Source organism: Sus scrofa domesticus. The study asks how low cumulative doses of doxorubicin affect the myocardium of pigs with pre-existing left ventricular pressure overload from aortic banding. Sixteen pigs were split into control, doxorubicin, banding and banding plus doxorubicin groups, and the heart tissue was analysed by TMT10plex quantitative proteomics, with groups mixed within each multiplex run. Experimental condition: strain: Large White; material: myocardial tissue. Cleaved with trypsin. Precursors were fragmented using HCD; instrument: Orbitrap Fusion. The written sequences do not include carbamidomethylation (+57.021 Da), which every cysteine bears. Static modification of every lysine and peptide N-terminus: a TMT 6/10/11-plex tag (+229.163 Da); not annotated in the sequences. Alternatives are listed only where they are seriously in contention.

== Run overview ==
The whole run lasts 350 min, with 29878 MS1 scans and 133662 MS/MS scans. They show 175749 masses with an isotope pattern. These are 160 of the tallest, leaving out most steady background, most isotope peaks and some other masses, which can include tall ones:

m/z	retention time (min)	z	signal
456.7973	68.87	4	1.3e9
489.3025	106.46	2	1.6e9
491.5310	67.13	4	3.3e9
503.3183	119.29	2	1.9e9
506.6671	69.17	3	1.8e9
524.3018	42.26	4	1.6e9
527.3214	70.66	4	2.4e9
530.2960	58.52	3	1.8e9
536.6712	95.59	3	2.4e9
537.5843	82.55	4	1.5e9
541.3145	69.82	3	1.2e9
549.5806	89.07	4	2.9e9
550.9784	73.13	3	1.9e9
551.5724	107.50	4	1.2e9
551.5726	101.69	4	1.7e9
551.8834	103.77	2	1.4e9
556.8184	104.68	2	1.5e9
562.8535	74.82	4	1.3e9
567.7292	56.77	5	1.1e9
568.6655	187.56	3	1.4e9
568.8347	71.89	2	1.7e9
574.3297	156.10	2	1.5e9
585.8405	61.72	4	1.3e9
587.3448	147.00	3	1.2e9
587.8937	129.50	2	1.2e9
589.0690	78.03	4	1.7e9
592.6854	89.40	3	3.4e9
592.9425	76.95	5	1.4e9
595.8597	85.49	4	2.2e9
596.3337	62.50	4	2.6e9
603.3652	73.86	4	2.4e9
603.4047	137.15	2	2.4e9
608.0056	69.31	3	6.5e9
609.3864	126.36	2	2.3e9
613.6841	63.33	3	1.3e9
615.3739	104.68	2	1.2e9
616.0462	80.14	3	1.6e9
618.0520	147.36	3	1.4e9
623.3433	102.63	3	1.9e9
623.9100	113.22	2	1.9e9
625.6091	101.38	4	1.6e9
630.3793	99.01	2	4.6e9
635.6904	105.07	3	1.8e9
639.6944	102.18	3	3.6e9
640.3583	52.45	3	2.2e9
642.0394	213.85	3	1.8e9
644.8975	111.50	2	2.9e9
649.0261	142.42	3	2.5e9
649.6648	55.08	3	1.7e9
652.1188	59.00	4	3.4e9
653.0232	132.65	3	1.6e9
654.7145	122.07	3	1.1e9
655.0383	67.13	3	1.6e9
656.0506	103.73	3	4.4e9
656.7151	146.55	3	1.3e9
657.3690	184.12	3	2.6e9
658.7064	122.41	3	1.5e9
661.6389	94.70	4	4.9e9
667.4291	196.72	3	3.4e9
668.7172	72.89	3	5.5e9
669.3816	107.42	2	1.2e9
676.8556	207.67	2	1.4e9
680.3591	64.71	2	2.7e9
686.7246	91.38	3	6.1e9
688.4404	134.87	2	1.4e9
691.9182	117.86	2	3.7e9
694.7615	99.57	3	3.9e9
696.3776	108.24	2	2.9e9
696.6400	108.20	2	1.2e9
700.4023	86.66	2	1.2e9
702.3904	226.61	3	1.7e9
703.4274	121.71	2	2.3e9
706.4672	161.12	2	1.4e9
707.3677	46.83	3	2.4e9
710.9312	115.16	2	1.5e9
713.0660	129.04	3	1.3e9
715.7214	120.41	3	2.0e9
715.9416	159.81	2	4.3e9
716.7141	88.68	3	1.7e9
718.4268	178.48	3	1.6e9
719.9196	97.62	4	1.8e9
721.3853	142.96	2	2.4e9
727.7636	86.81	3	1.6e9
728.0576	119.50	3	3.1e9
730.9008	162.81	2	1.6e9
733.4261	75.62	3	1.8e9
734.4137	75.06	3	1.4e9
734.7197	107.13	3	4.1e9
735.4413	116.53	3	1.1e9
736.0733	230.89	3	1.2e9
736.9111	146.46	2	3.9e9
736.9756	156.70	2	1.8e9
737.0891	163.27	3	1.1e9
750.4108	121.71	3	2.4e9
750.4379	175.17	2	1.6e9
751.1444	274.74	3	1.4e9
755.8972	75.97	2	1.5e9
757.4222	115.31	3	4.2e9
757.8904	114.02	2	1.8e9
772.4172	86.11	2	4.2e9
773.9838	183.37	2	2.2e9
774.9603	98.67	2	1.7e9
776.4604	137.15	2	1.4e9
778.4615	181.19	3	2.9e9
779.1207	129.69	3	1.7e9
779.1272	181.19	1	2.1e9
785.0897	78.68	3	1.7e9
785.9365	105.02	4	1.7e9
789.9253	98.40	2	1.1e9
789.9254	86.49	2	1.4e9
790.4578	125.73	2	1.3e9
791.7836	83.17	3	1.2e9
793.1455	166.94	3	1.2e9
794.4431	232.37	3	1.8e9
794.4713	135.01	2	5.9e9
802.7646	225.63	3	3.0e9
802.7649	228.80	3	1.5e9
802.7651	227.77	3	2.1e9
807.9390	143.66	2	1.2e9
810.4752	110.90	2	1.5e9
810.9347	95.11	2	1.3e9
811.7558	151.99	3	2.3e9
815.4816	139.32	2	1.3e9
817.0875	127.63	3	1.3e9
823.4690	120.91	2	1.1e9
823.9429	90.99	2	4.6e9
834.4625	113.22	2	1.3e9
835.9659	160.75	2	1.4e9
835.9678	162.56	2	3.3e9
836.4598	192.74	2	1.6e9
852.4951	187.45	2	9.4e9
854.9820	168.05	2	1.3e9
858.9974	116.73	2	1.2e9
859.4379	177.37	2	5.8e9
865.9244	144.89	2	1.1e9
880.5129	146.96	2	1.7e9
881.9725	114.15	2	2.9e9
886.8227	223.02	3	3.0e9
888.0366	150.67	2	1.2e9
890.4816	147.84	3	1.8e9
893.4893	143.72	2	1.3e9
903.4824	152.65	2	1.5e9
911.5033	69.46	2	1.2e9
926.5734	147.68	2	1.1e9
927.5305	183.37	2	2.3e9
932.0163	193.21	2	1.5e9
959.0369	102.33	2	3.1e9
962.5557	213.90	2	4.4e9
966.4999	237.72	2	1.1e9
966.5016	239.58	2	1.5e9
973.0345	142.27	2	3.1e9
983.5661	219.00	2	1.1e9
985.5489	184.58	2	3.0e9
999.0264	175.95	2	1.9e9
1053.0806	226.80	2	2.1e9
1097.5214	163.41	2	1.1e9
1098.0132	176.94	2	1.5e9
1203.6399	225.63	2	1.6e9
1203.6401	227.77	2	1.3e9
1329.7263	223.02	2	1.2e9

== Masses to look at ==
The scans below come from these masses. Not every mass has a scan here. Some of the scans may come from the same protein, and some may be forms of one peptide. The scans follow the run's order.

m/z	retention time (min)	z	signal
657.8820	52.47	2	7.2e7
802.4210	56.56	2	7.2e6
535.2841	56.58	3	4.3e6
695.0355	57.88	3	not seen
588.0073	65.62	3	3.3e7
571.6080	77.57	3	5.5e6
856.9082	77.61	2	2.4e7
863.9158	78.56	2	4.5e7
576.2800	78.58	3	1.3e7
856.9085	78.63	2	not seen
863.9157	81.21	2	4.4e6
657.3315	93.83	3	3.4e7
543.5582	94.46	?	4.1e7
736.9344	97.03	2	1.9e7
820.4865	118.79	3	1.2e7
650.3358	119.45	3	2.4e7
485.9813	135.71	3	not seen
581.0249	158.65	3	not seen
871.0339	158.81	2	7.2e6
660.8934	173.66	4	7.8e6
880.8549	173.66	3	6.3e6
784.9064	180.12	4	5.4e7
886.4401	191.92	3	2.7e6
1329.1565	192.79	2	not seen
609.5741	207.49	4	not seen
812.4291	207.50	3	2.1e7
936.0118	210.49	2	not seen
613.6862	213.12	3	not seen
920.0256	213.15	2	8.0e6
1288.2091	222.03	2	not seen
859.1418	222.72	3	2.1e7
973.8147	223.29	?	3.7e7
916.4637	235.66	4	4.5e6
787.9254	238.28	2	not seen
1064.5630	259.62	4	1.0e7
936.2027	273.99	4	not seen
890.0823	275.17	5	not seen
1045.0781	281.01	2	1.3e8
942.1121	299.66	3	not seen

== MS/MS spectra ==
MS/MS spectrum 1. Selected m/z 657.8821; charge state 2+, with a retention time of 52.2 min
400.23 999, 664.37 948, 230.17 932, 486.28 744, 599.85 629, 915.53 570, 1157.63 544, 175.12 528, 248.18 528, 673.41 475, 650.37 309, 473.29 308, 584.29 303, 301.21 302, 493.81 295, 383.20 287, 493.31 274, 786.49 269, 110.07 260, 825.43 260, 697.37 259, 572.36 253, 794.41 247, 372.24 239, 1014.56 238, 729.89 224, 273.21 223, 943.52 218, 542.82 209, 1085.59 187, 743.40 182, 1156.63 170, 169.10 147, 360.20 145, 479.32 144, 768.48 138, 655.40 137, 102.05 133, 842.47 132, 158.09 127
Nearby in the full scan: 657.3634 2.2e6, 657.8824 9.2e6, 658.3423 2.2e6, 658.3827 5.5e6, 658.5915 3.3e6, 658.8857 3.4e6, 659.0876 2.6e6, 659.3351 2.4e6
Possible peptides:
1. AATVTLEPAGR | firm
Labelled peaks: 102.05: E immonium, 158.09: y1-NH3, 169.10: internal-PA, 175.12: y1, 230.17: tag ion, 273.21: a1, 301.21: b1, 372.24: b2, 383.20: y4-NH3, 400.23: y4, 473.29: b3, 572.36: b4, 655.40: b5-H2O, 673.41: b5, 743.40: y7, 768.48: b6-H2O, 786.49: b6, 842.47: y8, 915.53: b7, 943.52: y9, 1014.56: y10

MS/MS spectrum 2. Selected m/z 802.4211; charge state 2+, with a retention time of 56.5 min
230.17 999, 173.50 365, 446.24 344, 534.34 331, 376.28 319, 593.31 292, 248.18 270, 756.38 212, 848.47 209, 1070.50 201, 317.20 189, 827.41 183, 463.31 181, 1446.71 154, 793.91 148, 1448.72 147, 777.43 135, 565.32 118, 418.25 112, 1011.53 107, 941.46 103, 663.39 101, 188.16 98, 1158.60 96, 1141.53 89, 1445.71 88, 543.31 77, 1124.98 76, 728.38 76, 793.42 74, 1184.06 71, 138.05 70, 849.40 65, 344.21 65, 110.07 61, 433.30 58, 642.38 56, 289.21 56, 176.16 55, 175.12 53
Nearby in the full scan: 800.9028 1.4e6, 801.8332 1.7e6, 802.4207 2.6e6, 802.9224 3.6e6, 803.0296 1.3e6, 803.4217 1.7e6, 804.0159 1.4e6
Possible peptides:
1. SEFYANEASK | firm
Labelled peaks: 230.17: tag ion, 289.21: a1, 317.20: b1, 376.28: y1, 418.25: a2, 446.24: b2, 463.31: y2, 534.34: y3, 565.32: a3, 593.31: b3, 663.39: y4, 728.38: a4, 756.38: b4, 777.43: y5, 793.42: prec-H2O(2+), 793.91: prec-NH3(2+), 827.41: b5, 848.47: y6, 941.46: b6, 1011.53: y7, 1070.50: b7, 1141.53: b8, 1158.60: y8

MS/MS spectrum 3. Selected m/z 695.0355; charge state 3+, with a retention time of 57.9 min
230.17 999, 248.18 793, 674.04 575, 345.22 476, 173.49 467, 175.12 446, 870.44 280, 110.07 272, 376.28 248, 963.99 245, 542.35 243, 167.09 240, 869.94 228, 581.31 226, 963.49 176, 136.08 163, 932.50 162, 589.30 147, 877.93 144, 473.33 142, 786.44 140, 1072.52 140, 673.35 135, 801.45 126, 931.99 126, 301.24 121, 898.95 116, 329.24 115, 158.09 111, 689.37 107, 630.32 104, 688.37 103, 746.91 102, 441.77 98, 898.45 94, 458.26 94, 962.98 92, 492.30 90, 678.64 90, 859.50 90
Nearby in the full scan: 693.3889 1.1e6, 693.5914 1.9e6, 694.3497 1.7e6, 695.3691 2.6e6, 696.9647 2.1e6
Possible peptides:
1. VGGVPSREPNAAQMDGLR | good
Labelled peaks: 158.09: y1-NH3, 175.12: y1, 230.17: tag ion, 301.24: a1, 329.24: b1, 345.22: y3, 441.77: b7(2+), 542.35: b4, 746.91: b13(2+), 869.94: b15(2+), 870.44: b15(2+)+i, 877.93: y17(2+), 898.45: b16(2+), 898.95: b16(2+)+i, 1072.52: y10

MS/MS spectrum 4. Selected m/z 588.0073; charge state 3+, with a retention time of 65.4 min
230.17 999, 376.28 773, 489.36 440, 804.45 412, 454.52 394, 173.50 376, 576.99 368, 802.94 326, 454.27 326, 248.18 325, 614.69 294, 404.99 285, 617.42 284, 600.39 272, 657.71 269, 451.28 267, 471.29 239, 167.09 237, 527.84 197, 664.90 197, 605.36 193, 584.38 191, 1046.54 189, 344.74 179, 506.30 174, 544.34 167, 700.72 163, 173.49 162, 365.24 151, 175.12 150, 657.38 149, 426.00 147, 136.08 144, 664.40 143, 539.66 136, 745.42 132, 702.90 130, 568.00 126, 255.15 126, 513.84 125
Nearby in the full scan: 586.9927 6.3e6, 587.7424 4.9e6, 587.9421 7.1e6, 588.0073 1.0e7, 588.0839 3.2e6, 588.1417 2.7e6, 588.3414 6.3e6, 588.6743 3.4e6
Possible peptides:
1. EKPQIICYPR | good
Labelled peaks: 136.08: Y immonium, 175.12: y1, 230.17: tag ion, 255.15: y2-NH3, 471.29: b4(2+), 527.84: b5(2+), 584.38: b6(2+), 664.40: b7(2+), 664.90: b7(2+)+i, 1046.54: y8

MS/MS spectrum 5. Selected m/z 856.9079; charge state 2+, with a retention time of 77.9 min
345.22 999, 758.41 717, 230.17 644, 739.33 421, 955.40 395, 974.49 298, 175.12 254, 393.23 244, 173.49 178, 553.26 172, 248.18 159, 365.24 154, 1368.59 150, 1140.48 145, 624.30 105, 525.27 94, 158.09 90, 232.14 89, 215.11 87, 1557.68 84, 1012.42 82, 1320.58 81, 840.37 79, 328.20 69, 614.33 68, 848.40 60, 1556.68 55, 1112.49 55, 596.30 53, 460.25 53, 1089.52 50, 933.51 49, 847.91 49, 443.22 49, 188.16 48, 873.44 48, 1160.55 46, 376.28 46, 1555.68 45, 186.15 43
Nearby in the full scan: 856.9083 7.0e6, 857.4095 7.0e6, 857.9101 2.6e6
Possible peptides:
1. YCADTDGQLDLGR | firm
Labelled peaks: 158.09: y1-NH3, 175.12: y1, 215.11: y2-NH3, 230.17: tag ion, 232.14: y2, 328.20: y3-NH3, 345.22: y3, 365.24: a1, 393.23: b1, 443.22: y4-NH3, 460.25: y4, 525.27: a2, 553.26: b2, 596.30: a3, 624.30: b3, 739.33: b4, 758.41: y7, 840.37: b5, 847.91: prec-H2O(2+), 848.40: prec-H2O(2+)+i, 873.44: y8, 955.40: b6, 974.49: y9, 1012.42: b7, 1089.52: y10, 1112.49: a8, 1140.48: b8, 1160.55: y11, 1320.58: y12, 1368.59: b10

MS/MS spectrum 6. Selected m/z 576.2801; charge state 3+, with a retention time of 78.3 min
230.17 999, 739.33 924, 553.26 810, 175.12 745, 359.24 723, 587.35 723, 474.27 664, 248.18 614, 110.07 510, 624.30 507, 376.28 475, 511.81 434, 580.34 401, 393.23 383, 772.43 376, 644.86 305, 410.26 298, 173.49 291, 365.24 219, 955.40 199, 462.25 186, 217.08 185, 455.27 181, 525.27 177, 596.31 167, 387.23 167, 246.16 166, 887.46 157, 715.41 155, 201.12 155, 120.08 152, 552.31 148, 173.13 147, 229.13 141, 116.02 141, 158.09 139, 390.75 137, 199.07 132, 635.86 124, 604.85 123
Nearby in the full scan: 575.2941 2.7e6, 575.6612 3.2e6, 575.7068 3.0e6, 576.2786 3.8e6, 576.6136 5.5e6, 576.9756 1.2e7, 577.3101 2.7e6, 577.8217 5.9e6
Possible peptides:
1. YCADTDGQLDLAR | firm
Labelled peaks: 158.09: y1-NH3, 175.12: y1, 199.07: internal-DT-H2O, 217.08: internal-DT, 229.13: y2-NH3, 230.17: tag ion, 246.16: y2, 359.24: y3, 365.24: a1, 393.23: b1, 474.27: y4, 525.27: a2, 553.26: b2, 587.35: y5, 596.31: a3, 624.30: b3, 715.41: y6, 739.33: b4, 772.43: y7, 887.46: y8, 955.40: b6

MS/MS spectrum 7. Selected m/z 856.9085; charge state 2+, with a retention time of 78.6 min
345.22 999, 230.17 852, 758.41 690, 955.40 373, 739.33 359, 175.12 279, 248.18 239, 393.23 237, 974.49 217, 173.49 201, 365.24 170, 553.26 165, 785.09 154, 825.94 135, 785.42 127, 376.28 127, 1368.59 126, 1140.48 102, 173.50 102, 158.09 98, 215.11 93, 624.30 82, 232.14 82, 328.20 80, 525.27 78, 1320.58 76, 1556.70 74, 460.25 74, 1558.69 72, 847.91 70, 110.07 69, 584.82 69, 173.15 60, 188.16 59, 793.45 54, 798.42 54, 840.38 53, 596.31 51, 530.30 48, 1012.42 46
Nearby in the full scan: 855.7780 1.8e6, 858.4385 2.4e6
The same precursor as scan 5. Shared peaks include that scan's b10, y1, y2, y3, y4, y7, y9 and y12.
Possible peptides:
1. YCADTDGQLDLGR | firm
Labelled peaks: 158.09: y1-NH3, 175.12: y1, 215.11: y2-NH3, 230.17: tag ion, 232.14: y2, 328.20: y3-NH3, 345.22: y3, 365.24: a1, 393.23: b1, 460.25: y4, 525.27: a2, 553.26: b2, 596.31: a3, 624.30: b3, 739.33: b4, 758.41: y7, 840.38: b5, 847.91: prec-H2O(2+), 955.40: b6, 974.49: y9, 1012.42: b7, 1140.48: b8, 1320.58: y12, 1368.59: b10

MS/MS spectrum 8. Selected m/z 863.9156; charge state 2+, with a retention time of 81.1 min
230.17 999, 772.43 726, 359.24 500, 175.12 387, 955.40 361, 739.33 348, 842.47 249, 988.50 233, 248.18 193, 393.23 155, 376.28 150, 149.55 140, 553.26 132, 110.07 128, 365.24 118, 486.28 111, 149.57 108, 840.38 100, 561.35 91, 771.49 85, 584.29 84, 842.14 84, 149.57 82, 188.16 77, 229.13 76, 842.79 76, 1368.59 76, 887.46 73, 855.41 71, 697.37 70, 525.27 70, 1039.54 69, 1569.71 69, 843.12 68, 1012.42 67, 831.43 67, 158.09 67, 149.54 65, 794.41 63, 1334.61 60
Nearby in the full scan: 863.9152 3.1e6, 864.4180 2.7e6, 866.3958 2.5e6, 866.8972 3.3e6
The same neutral mass as scan 6, at another charge, but 3 min later. Shared peaks include scan 6's b1, b2, b4, b6, y1, y3, y7 and y8.
Possible peptides:
1. YCADTDGQLDLAR | firm
Labelled peaks: 158.09: y1-NH3, 175.12: y1, 229.13: y2-NH3, 230.17: tag ion, 359.24: y3, 365.24: a1, 393.23: b1, 525.27: a2, 553.26: b2, 739.33: b4, 772.43: y7, 840.38: b5, 887.46: y8, 955.40: b6, 988.50: y9, 1012.42: b7, 1334.61: y12, 1368.59: b10

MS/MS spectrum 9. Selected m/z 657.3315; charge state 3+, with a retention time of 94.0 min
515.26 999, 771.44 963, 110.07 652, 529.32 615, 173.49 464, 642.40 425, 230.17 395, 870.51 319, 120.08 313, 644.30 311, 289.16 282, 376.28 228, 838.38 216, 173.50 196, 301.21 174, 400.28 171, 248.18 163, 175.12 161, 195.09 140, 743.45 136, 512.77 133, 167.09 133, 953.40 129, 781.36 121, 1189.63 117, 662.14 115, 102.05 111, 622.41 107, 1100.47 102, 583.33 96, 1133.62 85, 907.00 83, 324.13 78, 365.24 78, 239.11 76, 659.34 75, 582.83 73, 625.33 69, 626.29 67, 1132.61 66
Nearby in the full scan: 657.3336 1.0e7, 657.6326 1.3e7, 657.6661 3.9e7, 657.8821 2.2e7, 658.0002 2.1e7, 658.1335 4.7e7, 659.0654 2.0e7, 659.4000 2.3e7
Possible peptides:
1. AVELEVFDGHEPEGGR | firm
Labelled peaks: 102.05: E immonium, 110.07: H immonium, 120.08: F immonium, 167.09: internal-GH-CO, 175.12: y1, 195.09: internal-GH, 230.17: tag ion, 289.16: y3, 301.21: b1, 324.13: internal-GHE, 400.28: b2, 515.26: y5, 529.32: b3, 626.29: y6-H2O, 642.40: b4, 644.30: y6, 743.45: a5, 771.44: b5, 781.36: y7, 838.38: y8, 870.51: b6, 953.40: y9, 1100.47: y10, 1132.61: b8, 1133.62: b8+i, 1189.63: b9

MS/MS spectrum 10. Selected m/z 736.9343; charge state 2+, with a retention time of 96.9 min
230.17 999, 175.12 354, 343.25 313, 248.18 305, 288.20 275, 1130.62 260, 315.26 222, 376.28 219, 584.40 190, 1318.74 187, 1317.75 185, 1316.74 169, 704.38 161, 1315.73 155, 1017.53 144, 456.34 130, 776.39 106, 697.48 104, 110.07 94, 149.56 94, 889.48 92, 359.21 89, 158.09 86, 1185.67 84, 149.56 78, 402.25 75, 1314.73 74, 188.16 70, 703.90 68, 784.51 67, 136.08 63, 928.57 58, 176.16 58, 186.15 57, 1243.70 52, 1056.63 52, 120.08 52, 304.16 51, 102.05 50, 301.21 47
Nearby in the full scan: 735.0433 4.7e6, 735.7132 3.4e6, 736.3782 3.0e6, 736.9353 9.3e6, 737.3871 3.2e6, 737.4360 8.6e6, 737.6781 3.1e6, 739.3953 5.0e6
Possible peptides:
1. IIQISSGQELR | firm
Labelled peaks: 102.05: E immonium, 158.09: y1-NH3, 175.12: y1, 230.17: tag ion, 288.20: y2, 315.26: a1, 343.25: b1, 456.34: b2, 584.40: b3, 697.48: b4, 776.39: y7, 784.51: b5, 889.48: y8, 928.57: b7, 1017.53: y9, 1056.63: b8, 1130.62: y10, 1185.67: b9

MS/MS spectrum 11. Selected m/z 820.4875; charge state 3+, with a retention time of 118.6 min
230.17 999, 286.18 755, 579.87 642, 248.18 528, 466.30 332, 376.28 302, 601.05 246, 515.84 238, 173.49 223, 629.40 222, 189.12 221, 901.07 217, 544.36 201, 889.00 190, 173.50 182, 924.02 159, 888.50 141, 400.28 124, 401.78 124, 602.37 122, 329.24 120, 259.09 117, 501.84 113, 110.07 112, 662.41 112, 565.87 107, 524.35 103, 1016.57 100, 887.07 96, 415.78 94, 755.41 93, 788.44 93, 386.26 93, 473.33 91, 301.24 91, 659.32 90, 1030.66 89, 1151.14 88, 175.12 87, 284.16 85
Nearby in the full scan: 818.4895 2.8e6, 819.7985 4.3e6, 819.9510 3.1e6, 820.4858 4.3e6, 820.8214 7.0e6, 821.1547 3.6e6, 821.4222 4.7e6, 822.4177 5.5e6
Possible peptides:
1. KSGVTVQVWKPSVVEE | good
Labelled peaks: 230.17: tag ion, 259.09: y2-H2O, 284.16: internal-PSV, 286.18: internal-SVV, 415.78: b4(2+), 466.30: b5(2+), 515.84: b6(2+), 579.87: b7(2+), 629.40: b8(2+), 659.32: y6, 901.07: b10(2+), 1016.57: y7, 1030.66: b6

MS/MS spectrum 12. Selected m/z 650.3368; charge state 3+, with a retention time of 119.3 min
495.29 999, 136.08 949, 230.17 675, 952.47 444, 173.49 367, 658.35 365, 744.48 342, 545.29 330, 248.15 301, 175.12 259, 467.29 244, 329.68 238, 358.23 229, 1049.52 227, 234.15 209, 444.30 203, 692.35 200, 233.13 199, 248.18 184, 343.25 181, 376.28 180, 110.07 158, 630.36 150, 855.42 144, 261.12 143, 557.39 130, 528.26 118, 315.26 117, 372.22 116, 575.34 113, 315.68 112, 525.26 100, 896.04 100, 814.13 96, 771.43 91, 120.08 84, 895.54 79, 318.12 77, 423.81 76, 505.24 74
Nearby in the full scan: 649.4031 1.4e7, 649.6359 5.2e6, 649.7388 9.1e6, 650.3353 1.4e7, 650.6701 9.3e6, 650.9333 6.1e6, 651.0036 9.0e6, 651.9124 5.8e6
Possible peptides:
1. AGHYIEPPYFPLCR | firm
Labelled peaks: 110.07: H immonium, 120.08: F immonium, 136.08: Y immonium, 175.12: y1, 230.17: tag ion, 233.13: internal-PY-CO, 248.15: b3(2+), 261.12: internal-PY, 318.12: y2-NH3, 329.68: b4(2+), 358.23: b2, 467.29: a3, 495.29: b3, 505.24: internal-PPYF, 525.26: y8(2+), 528.26: y4-NH3, 545.29: y4, 630.36: a4, 658.35: b4, 692.35: y5, 771.43: b5, 855.42: y6, 952.47: y7, 1049.52: y8

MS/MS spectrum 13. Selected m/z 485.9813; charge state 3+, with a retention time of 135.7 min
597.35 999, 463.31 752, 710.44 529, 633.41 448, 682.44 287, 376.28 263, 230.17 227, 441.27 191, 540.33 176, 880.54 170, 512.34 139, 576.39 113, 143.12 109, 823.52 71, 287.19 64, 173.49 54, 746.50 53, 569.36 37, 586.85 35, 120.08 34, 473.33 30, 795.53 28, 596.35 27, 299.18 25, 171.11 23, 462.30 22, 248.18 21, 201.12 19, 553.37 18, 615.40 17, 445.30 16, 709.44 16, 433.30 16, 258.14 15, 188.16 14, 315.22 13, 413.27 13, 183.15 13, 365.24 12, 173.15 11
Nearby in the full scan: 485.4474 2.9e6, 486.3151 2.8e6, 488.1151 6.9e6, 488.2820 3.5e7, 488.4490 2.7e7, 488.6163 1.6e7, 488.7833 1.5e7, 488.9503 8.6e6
Possible peptides:
1. GPGVGLLGISK | firm
Labelled peaks: 143.12: internal-GL-CO, 171.11: internal-GL, 201.12: internal-IS, 230.17: tag ion, 258.14: internal-GIS, 287.19: b1, 365.24: y5-NH3(2+), 376.28: y1, 413.27: a3, 441.27: b3, 445.30: y2-H2O, 463.31: y2, 512.34: a4, 540.33: b4, 569.36: a5, 576.39: y3, 597.35: b5, 615.40: y4-H2O, 633.41: y4, 682.44: a6, 710.44: b6, 746.50: y5, 795.53: a7, 823.52: b7, 880.54: b8

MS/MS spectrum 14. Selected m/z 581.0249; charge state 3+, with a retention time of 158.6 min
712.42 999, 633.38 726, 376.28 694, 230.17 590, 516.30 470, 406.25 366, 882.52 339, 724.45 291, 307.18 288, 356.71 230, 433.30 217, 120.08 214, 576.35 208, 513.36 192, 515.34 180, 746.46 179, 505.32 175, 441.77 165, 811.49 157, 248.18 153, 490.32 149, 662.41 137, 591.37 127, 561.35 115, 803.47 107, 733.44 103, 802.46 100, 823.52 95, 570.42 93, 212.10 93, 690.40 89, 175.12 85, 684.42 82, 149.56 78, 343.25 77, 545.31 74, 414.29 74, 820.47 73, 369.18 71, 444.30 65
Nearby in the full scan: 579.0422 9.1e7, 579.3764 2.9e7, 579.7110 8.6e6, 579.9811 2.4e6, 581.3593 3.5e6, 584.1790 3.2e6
Possible peptides:
1. GASAPVVALLGAEK | firm
Labelled peaks: 230.17: tag ion, 376.28: y1, 505.32: y2, 516.30: b4, 576.35: y3, 633.38: y4, 684.42: a6, 712.42: b6, 746.46: y5, 811.49: b7, 882.52: b8

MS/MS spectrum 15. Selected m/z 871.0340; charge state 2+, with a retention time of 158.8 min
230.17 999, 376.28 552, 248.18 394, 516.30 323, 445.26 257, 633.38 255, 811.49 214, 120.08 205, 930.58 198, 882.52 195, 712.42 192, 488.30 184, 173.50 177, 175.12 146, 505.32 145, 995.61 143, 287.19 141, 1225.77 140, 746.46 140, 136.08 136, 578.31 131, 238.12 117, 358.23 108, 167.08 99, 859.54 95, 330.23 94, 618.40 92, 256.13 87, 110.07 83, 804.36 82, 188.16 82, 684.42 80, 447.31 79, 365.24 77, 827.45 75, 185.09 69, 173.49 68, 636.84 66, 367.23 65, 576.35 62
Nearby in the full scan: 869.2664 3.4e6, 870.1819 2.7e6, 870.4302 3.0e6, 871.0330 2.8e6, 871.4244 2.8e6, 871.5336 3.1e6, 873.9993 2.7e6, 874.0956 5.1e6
The same neutral mass as scan 14, at another charge and at about the same time. The peaks in common include scan 14's b6, b7, b8, y1, y2, y3, y4 and y5.
Possible peptides:
1. GASAPVVALLGAEK | firm
Labelled peaks: 230.17: tag ion, 238.12: internal-SAP-H2O, 256.13: internal-SAP, 287.19: b1, 330.23: a2, 358.23: b2, 367.23: internal-APVV, 376.28: y1, 445.26: b3, 488.30: a4, 505.32: y2, 516.30: b4, 576.35: y3, 633.38: y4, 684.42: a6, 712.42: b6, 746.46: y5, 811.49: b7, 859.54: y6, 882.52: b8, 930.58: y7, 995.61: b9, 1225.77: y10

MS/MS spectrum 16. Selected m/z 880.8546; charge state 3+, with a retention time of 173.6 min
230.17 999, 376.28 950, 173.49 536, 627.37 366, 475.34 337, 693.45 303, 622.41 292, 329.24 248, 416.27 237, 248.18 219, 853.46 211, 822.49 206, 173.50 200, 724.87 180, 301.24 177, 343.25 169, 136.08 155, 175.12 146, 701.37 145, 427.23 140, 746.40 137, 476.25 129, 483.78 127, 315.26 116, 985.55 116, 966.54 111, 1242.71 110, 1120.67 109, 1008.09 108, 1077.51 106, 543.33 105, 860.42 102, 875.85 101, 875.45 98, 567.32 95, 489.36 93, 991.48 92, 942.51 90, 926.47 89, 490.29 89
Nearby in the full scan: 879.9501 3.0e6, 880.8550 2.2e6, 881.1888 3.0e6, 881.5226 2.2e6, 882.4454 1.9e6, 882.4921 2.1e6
Possible peptides:
1. VSPNPELLSLLQNSEGKK | good
Labelled peaks: 230.17: tag ion, 301.24: a1, 329.24: b1, 376.28: y1, 416.27: b2, 627.37: b4, 853.46: b6, 966.54: b7, 1120.67: y6

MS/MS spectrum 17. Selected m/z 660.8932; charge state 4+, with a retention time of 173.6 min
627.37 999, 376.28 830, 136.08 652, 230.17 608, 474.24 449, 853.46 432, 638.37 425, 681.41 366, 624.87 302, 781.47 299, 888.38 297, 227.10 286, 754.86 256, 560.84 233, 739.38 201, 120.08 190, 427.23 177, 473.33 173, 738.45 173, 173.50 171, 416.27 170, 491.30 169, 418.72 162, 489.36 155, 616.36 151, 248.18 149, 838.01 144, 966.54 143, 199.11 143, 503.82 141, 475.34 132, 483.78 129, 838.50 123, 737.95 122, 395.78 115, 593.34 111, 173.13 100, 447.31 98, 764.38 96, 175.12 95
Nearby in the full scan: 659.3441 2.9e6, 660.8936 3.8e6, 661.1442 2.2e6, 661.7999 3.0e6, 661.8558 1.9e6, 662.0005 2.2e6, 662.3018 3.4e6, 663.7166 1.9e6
The same neutral mass as scan 16, in a different charge state and at about the same time. Shared peaks include scan 16's b2, b4, b6, b7 and y1.
Possible peptides:
1. VSPNPELLSLLQNSEGKK | firm
Labelled peaks: 199.11: internal-PE-CO, 227.10: internal-PE, 230.17: tag ion, 376.28: y1, 395.78: y3(2+), 416.27: b2, 503.82: y5(2+), 560.84: y6(2+), 616.36: y7-NH3(2+), 624.87: y7(2+), 627.37: b4, 681.41: y8(2+), 737.95: y9(2+), 738.45: y9(2+)+i, 781.47: y10(2+), 838.01: y11(2+), 853.46: b6, 966.54: b7

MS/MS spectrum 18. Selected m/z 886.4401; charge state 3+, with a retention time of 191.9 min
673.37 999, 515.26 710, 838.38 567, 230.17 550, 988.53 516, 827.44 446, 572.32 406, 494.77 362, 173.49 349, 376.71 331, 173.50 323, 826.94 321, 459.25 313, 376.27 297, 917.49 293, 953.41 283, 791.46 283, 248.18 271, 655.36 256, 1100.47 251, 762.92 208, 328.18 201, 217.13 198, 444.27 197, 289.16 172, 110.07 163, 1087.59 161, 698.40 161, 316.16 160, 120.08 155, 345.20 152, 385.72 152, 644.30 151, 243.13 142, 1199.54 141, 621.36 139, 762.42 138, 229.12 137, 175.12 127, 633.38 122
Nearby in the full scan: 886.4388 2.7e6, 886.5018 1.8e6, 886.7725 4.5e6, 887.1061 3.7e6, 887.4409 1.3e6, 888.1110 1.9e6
Against scan 9, this peptide measures about 687.33 Da heavier. The peaks in common include scan 9's y1, y3, y5, y6, y8, y9 and y10. Moved by the same mass: scan 9's b1 to 988.53 (b7 here), b2 to 1087.59 (b8 here).
Possible peptides:
1. DVQTPFAVELEVFDGHEPEGGR | firm
Labelled peaks: 110.07: H immonium, 120.08: F immonium, 175.12: y1, 229.12: internal-VE, 230.17: tag ion, 243.13: internal-EL, 289.16: y3, 316.16: internal-PFA, 345.20: b1, 444.27: b2, 515.26: y5, 572.32: b3, 644.30: y6, 655.36: b4-H2O, 673.37: b4, 838.38: y8, 917.49: b6, 953.41: y9, 988.53: b7, 1087.59: b8, 1100.47: y10, 1199.54: y11

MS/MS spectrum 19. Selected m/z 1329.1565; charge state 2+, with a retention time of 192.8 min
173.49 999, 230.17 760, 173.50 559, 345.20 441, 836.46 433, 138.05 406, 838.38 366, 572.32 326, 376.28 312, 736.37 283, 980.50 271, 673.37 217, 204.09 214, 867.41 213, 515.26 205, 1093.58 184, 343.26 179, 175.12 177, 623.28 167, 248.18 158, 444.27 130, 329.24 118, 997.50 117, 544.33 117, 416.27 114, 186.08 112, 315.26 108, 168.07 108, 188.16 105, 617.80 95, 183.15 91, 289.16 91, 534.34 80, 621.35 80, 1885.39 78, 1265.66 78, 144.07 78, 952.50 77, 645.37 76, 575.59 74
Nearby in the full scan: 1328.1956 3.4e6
Same neutral mass as scan 18, in a different charge state. The peaks in common include scan 18's b1, b2, b3, b4, y1, y3, y5 and y8.
Possible peptides:
1. DVQTPFAVELEVFDGHEPEGGR | good
Labelled peaks: 175.12: y1, 230.17: tag ion, 289.16: y3, 345.20: b1, 416.27: a2, 444.27: b2, 515.26: y5, 544.33: a3, 572.32: b3, 645.37: a4, 673.37: b4, 838.38: y8

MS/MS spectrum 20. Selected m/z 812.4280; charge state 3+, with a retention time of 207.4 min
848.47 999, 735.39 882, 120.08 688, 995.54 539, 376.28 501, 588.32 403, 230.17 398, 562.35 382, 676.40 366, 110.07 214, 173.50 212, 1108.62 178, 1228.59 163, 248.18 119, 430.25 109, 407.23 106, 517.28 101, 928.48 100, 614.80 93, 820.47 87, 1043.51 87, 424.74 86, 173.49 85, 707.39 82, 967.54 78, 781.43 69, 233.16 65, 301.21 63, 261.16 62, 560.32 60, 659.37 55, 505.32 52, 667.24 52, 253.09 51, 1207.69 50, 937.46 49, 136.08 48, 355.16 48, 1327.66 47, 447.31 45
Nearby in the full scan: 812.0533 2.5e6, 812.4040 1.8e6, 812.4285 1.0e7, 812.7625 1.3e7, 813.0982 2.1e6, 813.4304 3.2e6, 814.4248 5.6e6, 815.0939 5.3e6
Possible peptides:
1. AESAFLFLVGQDDHNWK | firm
Labelled peaks: 110.07: H immonium, 120.08: F immonium, 230.17: tag ion, 233.16: internal-FL-CO, 253.09: internal-DH, 261.16: internal-FL, 301.21: b1, 376.28: y1, 407.23: y4(2+), 430.25: b2, 517.28: b3, 560.32: a4, 562.35: y2, 588.32: b4, 614.80: y8(2+), 659.37: y3-NH3, 676.40: y3, 707.39: a5, 735.39: b5, 820.47: a6, 848.47: b6, 928.48: y5, 937.46: b15(2+), 967.54: a7, 995.54: b7, 1043.51: y6, 1108.62: b8, 1207.69: b9, 1228.59: y8, 1327.66: y9

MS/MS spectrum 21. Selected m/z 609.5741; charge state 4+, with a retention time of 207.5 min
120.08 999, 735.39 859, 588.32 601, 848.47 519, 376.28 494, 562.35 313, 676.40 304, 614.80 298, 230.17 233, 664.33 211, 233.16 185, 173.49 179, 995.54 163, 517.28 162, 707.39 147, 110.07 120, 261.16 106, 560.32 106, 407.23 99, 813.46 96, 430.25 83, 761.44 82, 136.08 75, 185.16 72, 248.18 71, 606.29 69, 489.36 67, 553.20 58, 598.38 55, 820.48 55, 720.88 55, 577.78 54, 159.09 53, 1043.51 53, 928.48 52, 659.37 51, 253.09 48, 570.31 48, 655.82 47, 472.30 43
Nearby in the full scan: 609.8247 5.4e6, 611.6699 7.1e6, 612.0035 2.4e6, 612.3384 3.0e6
Same neutral mass as scan 20, at another charge and at about the same time. Recurring here: scan 20's b7, y1, y2, y3, y4(2+), y5, y6 and y8(2+).
Possible peptides:
1. AESAFLFLVGQDDHNWK | firm
Labelled peaks: 110.07: H immonium, 120.08: F immonium, 159.09: W immonium, 230.17: tag ion, 233.16: internal-FL-CO, 253.09: internal-DH, 261.16: internal-FL, 376.28: y1, 407.23: y4(2+), 430.25: b2, 517.28: b3, 560.32: a4, 562.35: y2, 570.31: b4-H2O, 577.78: y7-NH3(2+), 588.32: b4, 606.29: y8-NH3(2+), 614.80: y8(2+), 655.82: y9-NH3(2+), 659.37: y3-NH3, 664.33: y9(2+), 676.40: y3, 707.39: a5, 720.88: y10(2+), 735.39: b5, 813.46: y4, 820.48: a6, 848.47: b6, 928.48: y5, 995.54: b7, 1043.51: y6

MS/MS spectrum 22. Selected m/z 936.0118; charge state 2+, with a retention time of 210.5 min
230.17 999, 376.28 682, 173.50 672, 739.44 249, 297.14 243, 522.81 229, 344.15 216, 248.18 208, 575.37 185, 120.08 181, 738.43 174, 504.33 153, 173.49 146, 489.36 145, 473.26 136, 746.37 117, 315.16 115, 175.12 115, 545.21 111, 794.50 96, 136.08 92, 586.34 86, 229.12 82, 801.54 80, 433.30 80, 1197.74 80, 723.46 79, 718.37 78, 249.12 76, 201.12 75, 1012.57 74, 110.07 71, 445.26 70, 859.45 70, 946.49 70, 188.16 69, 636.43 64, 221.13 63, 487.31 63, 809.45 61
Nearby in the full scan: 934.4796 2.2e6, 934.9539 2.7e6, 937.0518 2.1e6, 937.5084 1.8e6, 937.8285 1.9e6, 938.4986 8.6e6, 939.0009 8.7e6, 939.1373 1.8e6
Possible peptides:
1. GGELCLSMASFLK | firm
Labelled peaks: 120.08: F immonium, 230.17: tag ion, 376.28: y1, 445.26: a3, 473.26: b3, 489.36: y2, 586.34: b4, 636.43: y3, 723.46: y4, 746.37: b5, 794.50: y5, 859.45: b6, 946.49: b7, 1012.57: y7

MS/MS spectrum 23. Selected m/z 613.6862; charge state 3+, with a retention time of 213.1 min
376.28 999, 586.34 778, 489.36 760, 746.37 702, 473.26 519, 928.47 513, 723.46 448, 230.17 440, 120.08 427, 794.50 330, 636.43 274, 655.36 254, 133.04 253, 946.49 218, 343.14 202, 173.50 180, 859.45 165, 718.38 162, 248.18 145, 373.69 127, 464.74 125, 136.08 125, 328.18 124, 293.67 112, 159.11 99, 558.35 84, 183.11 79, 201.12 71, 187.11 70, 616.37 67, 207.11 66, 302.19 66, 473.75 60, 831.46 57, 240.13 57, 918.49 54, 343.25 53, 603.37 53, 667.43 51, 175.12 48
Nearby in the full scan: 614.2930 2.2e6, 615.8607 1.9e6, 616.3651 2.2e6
Possible peptides:
1. GGELCLSVASFLK | firm
Labelled peaks: 120.08: F immonium, 133.04: C(cam) immonium, 159.11: internal-SV-CO, 183.11: internal-LS-H2O, 187.11: internal-SV, 201.12: internal-LS, 230.17: tag ion, 376.28: y1, 473.26: b3, 489.36: y2, 558.35: a4, 586.34: b4, 636.43: y3, 718.38: a5, 723.46: y4, 746.37: b5, 794.50: y5, 831.46: a6, 859.45: b6, 918.49: a7, 928.47: b7-H2O, 946.49: b7

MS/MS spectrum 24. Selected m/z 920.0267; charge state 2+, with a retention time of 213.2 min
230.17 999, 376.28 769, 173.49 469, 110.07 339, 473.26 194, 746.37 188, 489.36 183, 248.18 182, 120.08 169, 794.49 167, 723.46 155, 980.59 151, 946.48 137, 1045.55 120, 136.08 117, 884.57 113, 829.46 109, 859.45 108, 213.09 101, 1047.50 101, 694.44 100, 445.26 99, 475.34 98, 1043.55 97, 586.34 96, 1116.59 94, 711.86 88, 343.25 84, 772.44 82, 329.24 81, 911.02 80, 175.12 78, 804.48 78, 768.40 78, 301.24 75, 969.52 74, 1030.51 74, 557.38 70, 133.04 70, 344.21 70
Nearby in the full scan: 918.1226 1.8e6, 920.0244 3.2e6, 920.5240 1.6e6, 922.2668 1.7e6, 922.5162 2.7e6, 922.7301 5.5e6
Same neutral mass as scan 23, at another charge and at about the same time. The peaks in common include that scan's b4, b5, b6, b7, y1, y2, y4 and y5.
Possible peptides:
1. GGELCLSVASFLK | firm
Labelled peaks: 120.08: F immonium, 133.04: C(cam) immonium, 230.17: tag ion, 344.21: b2, 376.28: y1, 445.26: a3, 473.26: b3, 489.36: y2, 586.34: b4, 723.46: y4, 746.37: b5, 794.49: y5, 859.45: b6, 911.02: prec-H2O(2+), 946.48: b7, 980.59: y7, 1045.55: b8, 1116.59: b9

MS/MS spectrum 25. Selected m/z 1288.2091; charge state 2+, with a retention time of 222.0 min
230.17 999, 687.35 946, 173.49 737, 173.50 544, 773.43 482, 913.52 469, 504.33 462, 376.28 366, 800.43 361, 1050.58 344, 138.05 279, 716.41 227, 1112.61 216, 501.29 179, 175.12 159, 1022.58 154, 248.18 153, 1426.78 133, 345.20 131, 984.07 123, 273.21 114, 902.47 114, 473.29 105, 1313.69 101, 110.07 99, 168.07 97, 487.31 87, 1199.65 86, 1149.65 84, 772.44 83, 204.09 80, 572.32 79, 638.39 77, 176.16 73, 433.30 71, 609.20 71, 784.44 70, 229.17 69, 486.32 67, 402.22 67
Possible peptides:
1. DGVADILHVLNSPLEGPDQK | firm
Labelled peaks: 110.07: H immonium, 230.17: tag ion, 345.20: b1, 376.28: y1, 402.22: b2, 473.29: a3, 486.32: y2-H2O, 487.31: y2-NH3, 501.29: b3, 504.33: y2, 572.32: b4, 687.35: b5, 716.41: y4, 772.44: a6, 773.43: y5, 800.43: b6, 902.47: y6, 913.52: b7, 1022.58: a8, 1050.58: b8, 1112.61: y8, 1149.65: b9, 1199.65: y9, 1313.69: y10, 1426.78: y11

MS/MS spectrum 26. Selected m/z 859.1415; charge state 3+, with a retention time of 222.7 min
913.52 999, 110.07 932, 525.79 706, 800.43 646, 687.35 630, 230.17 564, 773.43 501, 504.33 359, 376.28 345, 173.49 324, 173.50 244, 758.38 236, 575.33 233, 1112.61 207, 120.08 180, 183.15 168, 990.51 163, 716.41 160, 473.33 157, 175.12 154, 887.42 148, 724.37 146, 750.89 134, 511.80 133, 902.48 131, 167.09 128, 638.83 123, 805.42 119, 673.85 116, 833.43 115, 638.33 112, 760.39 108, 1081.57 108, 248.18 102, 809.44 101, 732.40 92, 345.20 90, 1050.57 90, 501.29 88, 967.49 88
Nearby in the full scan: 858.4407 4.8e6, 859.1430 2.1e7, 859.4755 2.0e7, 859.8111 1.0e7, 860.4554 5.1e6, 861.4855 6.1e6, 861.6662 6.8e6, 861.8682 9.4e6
The same neutral mass as scan 25, at another charge. Shared peaks include that scan's b7, b8, y1, y2, y4, y5, y6 and y8.
Possible peptides:
1. DGVADILHVLNSPLEGPDQK | firm
Labelled peaks: 110.07: H immonium, 230.17: tag ion, 345.20: b1, 376.28: y1, 501.29: b3, 504.33: y2, 525.79: b8(2+), 575.33: b9(2+), 687.35: b5, 716.41: y4, 732.40: b12(2+), 773.43: y5, 800.43: b6, 902.48: y6, 913.52: b7, 1050.57: b8, 1112.61: y8

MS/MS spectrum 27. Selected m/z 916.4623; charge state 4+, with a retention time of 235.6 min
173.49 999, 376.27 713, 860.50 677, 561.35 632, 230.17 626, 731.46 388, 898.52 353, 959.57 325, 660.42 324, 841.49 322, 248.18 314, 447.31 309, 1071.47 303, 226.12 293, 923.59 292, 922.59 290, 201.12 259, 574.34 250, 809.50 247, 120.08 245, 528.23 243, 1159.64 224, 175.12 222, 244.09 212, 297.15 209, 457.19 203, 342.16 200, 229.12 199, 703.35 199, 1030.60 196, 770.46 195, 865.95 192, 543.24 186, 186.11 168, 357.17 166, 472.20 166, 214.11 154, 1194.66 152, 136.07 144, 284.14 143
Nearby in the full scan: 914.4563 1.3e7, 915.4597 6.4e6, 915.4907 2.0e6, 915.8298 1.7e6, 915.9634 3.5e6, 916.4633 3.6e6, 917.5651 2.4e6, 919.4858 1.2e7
Possible peptides:
1. AVSSPVAGPAQPPPWPQPVPWSQPAFYDSSER selected as M+1 | tentative
Labelled peaks: 120.08: F immonium, 136.07: Y immonium, 175.12: y1, 230.17: tag ion, 574.34: b4, 770.46: b6, 841.49: b7, 898.52: b8, 1071.47: y9, 1194.66: b11

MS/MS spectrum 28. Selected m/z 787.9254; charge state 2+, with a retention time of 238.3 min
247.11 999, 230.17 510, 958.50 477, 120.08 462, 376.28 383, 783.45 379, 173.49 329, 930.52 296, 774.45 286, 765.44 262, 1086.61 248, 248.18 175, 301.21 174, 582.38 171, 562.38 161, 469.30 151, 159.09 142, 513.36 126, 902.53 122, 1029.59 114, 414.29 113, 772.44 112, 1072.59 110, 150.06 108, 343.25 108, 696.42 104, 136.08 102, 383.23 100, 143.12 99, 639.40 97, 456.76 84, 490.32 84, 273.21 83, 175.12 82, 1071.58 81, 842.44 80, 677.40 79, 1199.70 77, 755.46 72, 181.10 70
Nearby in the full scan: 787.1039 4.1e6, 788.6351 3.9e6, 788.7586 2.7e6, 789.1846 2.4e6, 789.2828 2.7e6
Possible peptides:
1. APALGGSFVGLEPM | firm
Labelled peaks: 120.08: F immonium, 150.06: y1, 230.17: tag ion, 247.11: y2, 273.21: a1, 301.21: b1, 469.30: b3, 582.38: b4, 639.40: b5, 696.42: b6, 755.46: a7, 765.44: b7-H2O, 783.45: b7, 902.53: a8, 930.52: b8, 1029.59: b9, 1086.61: b10, 1199.70: b11

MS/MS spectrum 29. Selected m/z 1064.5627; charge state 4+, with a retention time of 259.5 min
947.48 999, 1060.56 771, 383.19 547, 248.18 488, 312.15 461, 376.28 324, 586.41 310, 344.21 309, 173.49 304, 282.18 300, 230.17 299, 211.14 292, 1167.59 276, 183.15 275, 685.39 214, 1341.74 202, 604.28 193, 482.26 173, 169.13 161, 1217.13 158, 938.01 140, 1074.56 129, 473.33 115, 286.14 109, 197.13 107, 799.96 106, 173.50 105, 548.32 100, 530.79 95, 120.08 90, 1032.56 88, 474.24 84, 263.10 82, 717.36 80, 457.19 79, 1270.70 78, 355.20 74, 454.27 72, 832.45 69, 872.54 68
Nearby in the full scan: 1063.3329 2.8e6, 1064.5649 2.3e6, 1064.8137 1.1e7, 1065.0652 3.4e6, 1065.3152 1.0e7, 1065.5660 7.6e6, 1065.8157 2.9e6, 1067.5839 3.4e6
Possible peptides: none found

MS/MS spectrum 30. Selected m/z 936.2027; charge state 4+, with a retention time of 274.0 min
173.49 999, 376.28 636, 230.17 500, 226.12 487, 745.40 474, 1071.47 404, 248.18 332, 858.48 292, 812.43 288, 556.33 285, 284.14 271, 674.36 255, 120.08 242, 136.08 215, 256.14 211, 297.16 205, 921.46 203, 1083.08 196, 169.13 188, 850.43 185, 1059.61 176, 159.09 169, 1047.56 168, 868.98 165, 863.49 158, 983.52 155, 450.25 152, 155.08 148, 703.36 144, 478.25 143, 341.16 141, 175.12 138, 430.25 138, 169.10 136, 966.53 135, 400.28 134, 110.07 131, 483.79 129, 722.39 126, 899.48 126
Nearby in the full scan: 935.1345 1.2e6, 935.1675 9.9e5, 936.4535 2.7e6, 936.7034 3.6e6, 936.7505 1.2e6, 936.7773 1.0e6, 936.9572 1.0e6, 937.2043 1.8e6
Possible peptides:
1. AVSS(+79.97)PVAGPAQPPPWPQPVPWSQPAFYDSSER | tentative
2. AVS(+79.97)SPVAGPAQPPPWPQPVPWSQPAFYDSSER | speculative
Labelled peaks (first sequence): 120.08: F immonium, 136.08: Y immonium, 159.09: W immonium, 175.12: y1, 226.12: internal-AGP, 230.17: tag ion, 297.16: internal-PAQ, 400.28: b2, 478.25: internal-PPPW, 556.33: b4-H3PO4, 703.36: internal-PPPWPQ, 850.43: b6, 921.46: b7, 1071.47: y9

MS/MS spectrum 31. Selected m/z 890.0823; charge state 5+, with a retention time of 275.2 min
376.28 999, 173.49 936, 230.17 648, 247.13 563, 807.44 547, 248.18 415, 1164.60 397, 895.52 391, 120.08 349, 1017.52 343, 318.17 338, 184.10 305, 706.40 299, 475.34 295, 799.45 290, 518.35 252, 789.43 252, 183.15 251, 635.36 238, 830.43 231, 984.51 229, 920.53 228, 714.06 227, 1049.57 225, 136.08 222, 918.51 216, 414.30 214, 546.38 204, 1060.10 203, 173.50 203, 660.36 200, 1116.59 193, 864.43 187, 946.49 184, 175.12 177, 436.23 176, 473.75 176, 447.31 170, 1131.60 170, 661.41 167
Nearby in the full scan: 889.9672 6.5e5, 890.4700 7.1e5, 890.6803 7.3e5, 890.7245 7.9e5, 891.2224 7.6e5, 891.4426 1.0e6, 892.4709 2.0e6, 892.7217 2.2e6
Possible peptides:
1. TWQTAATSLSASNLIYPIFVTDGPDDKQPVASLPGVAR selected as M+1 | tentative
2. PGSTM(+15.99)PVRPTTNTFTTVIPATLTIRSTVPQSQSQQTK | speculative
Labelled peaks (first sequence): 120.08: F immonium, 136.08: Y immonium, 175.12: y1, 230.17: tag ion, 918.51: y16(2+), 1017.52: y18-H2O(2+)

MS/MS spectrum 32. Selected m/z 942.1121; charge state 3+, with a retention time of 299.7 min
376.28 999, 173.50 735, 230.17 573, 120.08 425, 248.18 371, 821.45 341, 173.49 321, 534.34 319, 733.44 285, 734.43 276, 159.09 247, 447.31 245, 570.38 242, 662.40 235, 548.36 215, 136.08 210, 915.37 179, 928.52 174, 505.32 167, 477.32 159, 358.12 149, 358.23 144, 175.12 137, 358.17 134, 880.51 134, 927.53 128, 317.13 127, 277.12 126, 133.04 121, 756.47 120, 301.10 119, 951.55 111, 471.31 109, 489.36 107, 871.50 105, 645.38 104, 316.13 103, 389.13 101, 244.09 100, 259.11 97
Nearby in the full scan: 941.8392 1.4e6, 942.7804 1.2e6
Possible peptides: not identified
Seems to contain ions of: QIVWNGPVGVFEWEAFAQGTK (3+), giving 376.28: y1, 471.31: b2, 477.32: y2, 534.34: y3, 570.38: b3, 662.40: y4, 733.44: y5, 756.47: b4, 880.51: y6, 927.53: b6, 951.55: y7

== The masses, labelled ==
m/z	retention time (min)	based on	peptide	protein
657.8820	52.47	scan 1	AATVTLEPAGR	ACOT2 thioesterase (A0A8D0WMV5)
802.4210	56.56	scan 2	SEFYANEASK	ACOT2 thioesterase (A0A8D0WMV5)
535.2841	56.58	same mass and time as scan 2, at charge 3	SEFYANEASK	ACOT2 thioesterase (A0A8D0WMV5)
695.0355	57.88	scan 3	VGGVPSREPNAAQMDGLR	SYNPO2
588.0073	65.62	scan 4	EKPQIICYPR	ACOT2 thioesterase (A0A8D0WMV5)
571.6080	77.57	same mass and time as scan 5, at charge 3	YCADTDGQLDLGR	a variant or close relative of ACOT2 thioesterase (A0A8D0WMV5)
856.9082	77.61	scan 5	YCADTDGQLDLGR	a variant or close relative of ACOT2 thioesterase (A0A8D0WMV5)
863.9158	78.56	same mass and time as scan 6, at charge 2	YCADTDGQLDLAR	ACOT2 thioesterase (A0A8D0WMV5)
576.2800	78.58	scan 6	YCADTDGQLDLAR	ACOT2 thioesterase (A0A8D0WMV5)
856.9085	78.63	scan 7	YCADTDGQLDLGR	a variant or close relative of ACOT2 thioesterase (A0A8D0WMV5)
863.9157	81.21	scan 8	YCADTDGQLDLAR	ACOT2 thioesterase (A0A8D0WMV5)
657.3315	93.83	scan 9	AVELEVFDGHEPEGGR	ACOT2 thioesterase (A0A8D0WMV5)
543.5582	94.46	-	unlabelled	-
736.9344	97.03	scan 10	IIQISSGQELR	SYNPO2
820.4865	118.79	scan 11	KSGVTVQVWKPSVVEE	SYNPO2
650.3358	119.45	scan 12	AGHYIEPPYFPLCR	ACOT2 thioesterase (A0A8D0WMV5)
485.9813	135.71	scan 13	GPGVGLLGISK	ACOT2 thioesterase (A0A8D0WMV5)
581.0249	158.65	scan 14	GASAPVVALLGAEK	SYNPO2
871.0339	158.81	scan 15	GASAPVVALLGAEK	SYNPO2
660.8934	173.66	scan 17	VSPNPELLSLLQNSEGKK	SYNPO2
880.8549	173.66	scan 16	VSPNPELLSLLQNSEGKK	SYNPO2
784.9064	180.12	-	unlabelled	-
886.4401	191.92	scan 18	DVQTPFAVELEVFDGHEPEGGR	ACOT2 thioesterase (A0A8D0WMV5)
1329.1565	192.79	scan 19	DVQTPFAVELEVFDGHEPEGGR	ACOT2 thioesterase (A0A8D0WMV5)
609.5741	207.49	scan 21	AESAFLFLVGQDDHNWK	ACOT2 thioesterase (A0A8D0WMV5)
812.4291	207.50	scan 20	AESAFLFLVGQDDHNWK	ACOT2 thioesterase (A0A8D0WMV5)
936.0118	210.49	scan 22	GGELCLSMASFLK	a variant or close relative of ACOT2 thioesterase (A0A8D0WMV5)
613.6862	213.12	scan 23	GGELCLSVASFLK	ACOT2 thioesterase (A0A8D0WMV5)
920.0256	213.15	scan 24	GGELCLSVASFLK	ACOT2 thioesterase (A0A8D0WMV5)
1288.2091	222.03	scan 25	DGVADILHVLNSPLEGPDQK	ACOT2 thioesterase (A0A8D0WMV5)
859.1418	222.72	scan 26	DGVADILHVLNSPLEGPDQK	ACOT2 thioesterase (A0A8D0WMV5)
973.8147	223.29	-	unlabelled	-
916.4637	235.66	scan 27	AVSSPVAGPAQPPPWPQPVPWSQPAFYDSSER selected as M+1 (uncertain)	SYNPO2, if the peptide is right
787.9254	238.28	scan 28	APALGGSFVGLEPM	ACOT2 thioesterase (A0A8D0WMV5)
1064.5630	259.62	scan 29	unlabelled	-
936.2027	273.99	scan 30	AVSS(+79.97)PVAGPAQPPPWPQPVPWSQPAFYDSSER (only a guess)	SYNPO2, if the peptide is right
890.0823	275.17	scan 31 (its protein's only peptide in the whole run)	TWQTAATSLSASNLIYPIFVTDGPDDKQPVASLPGVAR selected as M+1 (uncertain)	Delta-aminolevulinic acid dehydratase (A0A4X1V2V7), if the peptide is right (rests on one peptide)
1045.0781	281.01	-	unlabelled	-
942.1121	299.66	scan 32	unlabelled	-

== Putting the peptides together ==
- Scans 1, 2, 4, 5, 6, 7, 8, 9, 12, 13, 18, 19, 20, 21, 22, 23, 24, 25, 26 and 28: 14 peptides of ACOT2 thioesterase (A0A8D0WMV5) or of its close relatives.
- Scans 3, 10, 11, 14, 15, 16 and 17: 5 peptides of Synaptopodin 2 (SYNPO2, A0A4X1V7E0). These scans cover residues 134-147, 183-193, 439-456, 629-646 and 1003-1018 of its 1018 residues. Scans 27 and 30 may belong here too.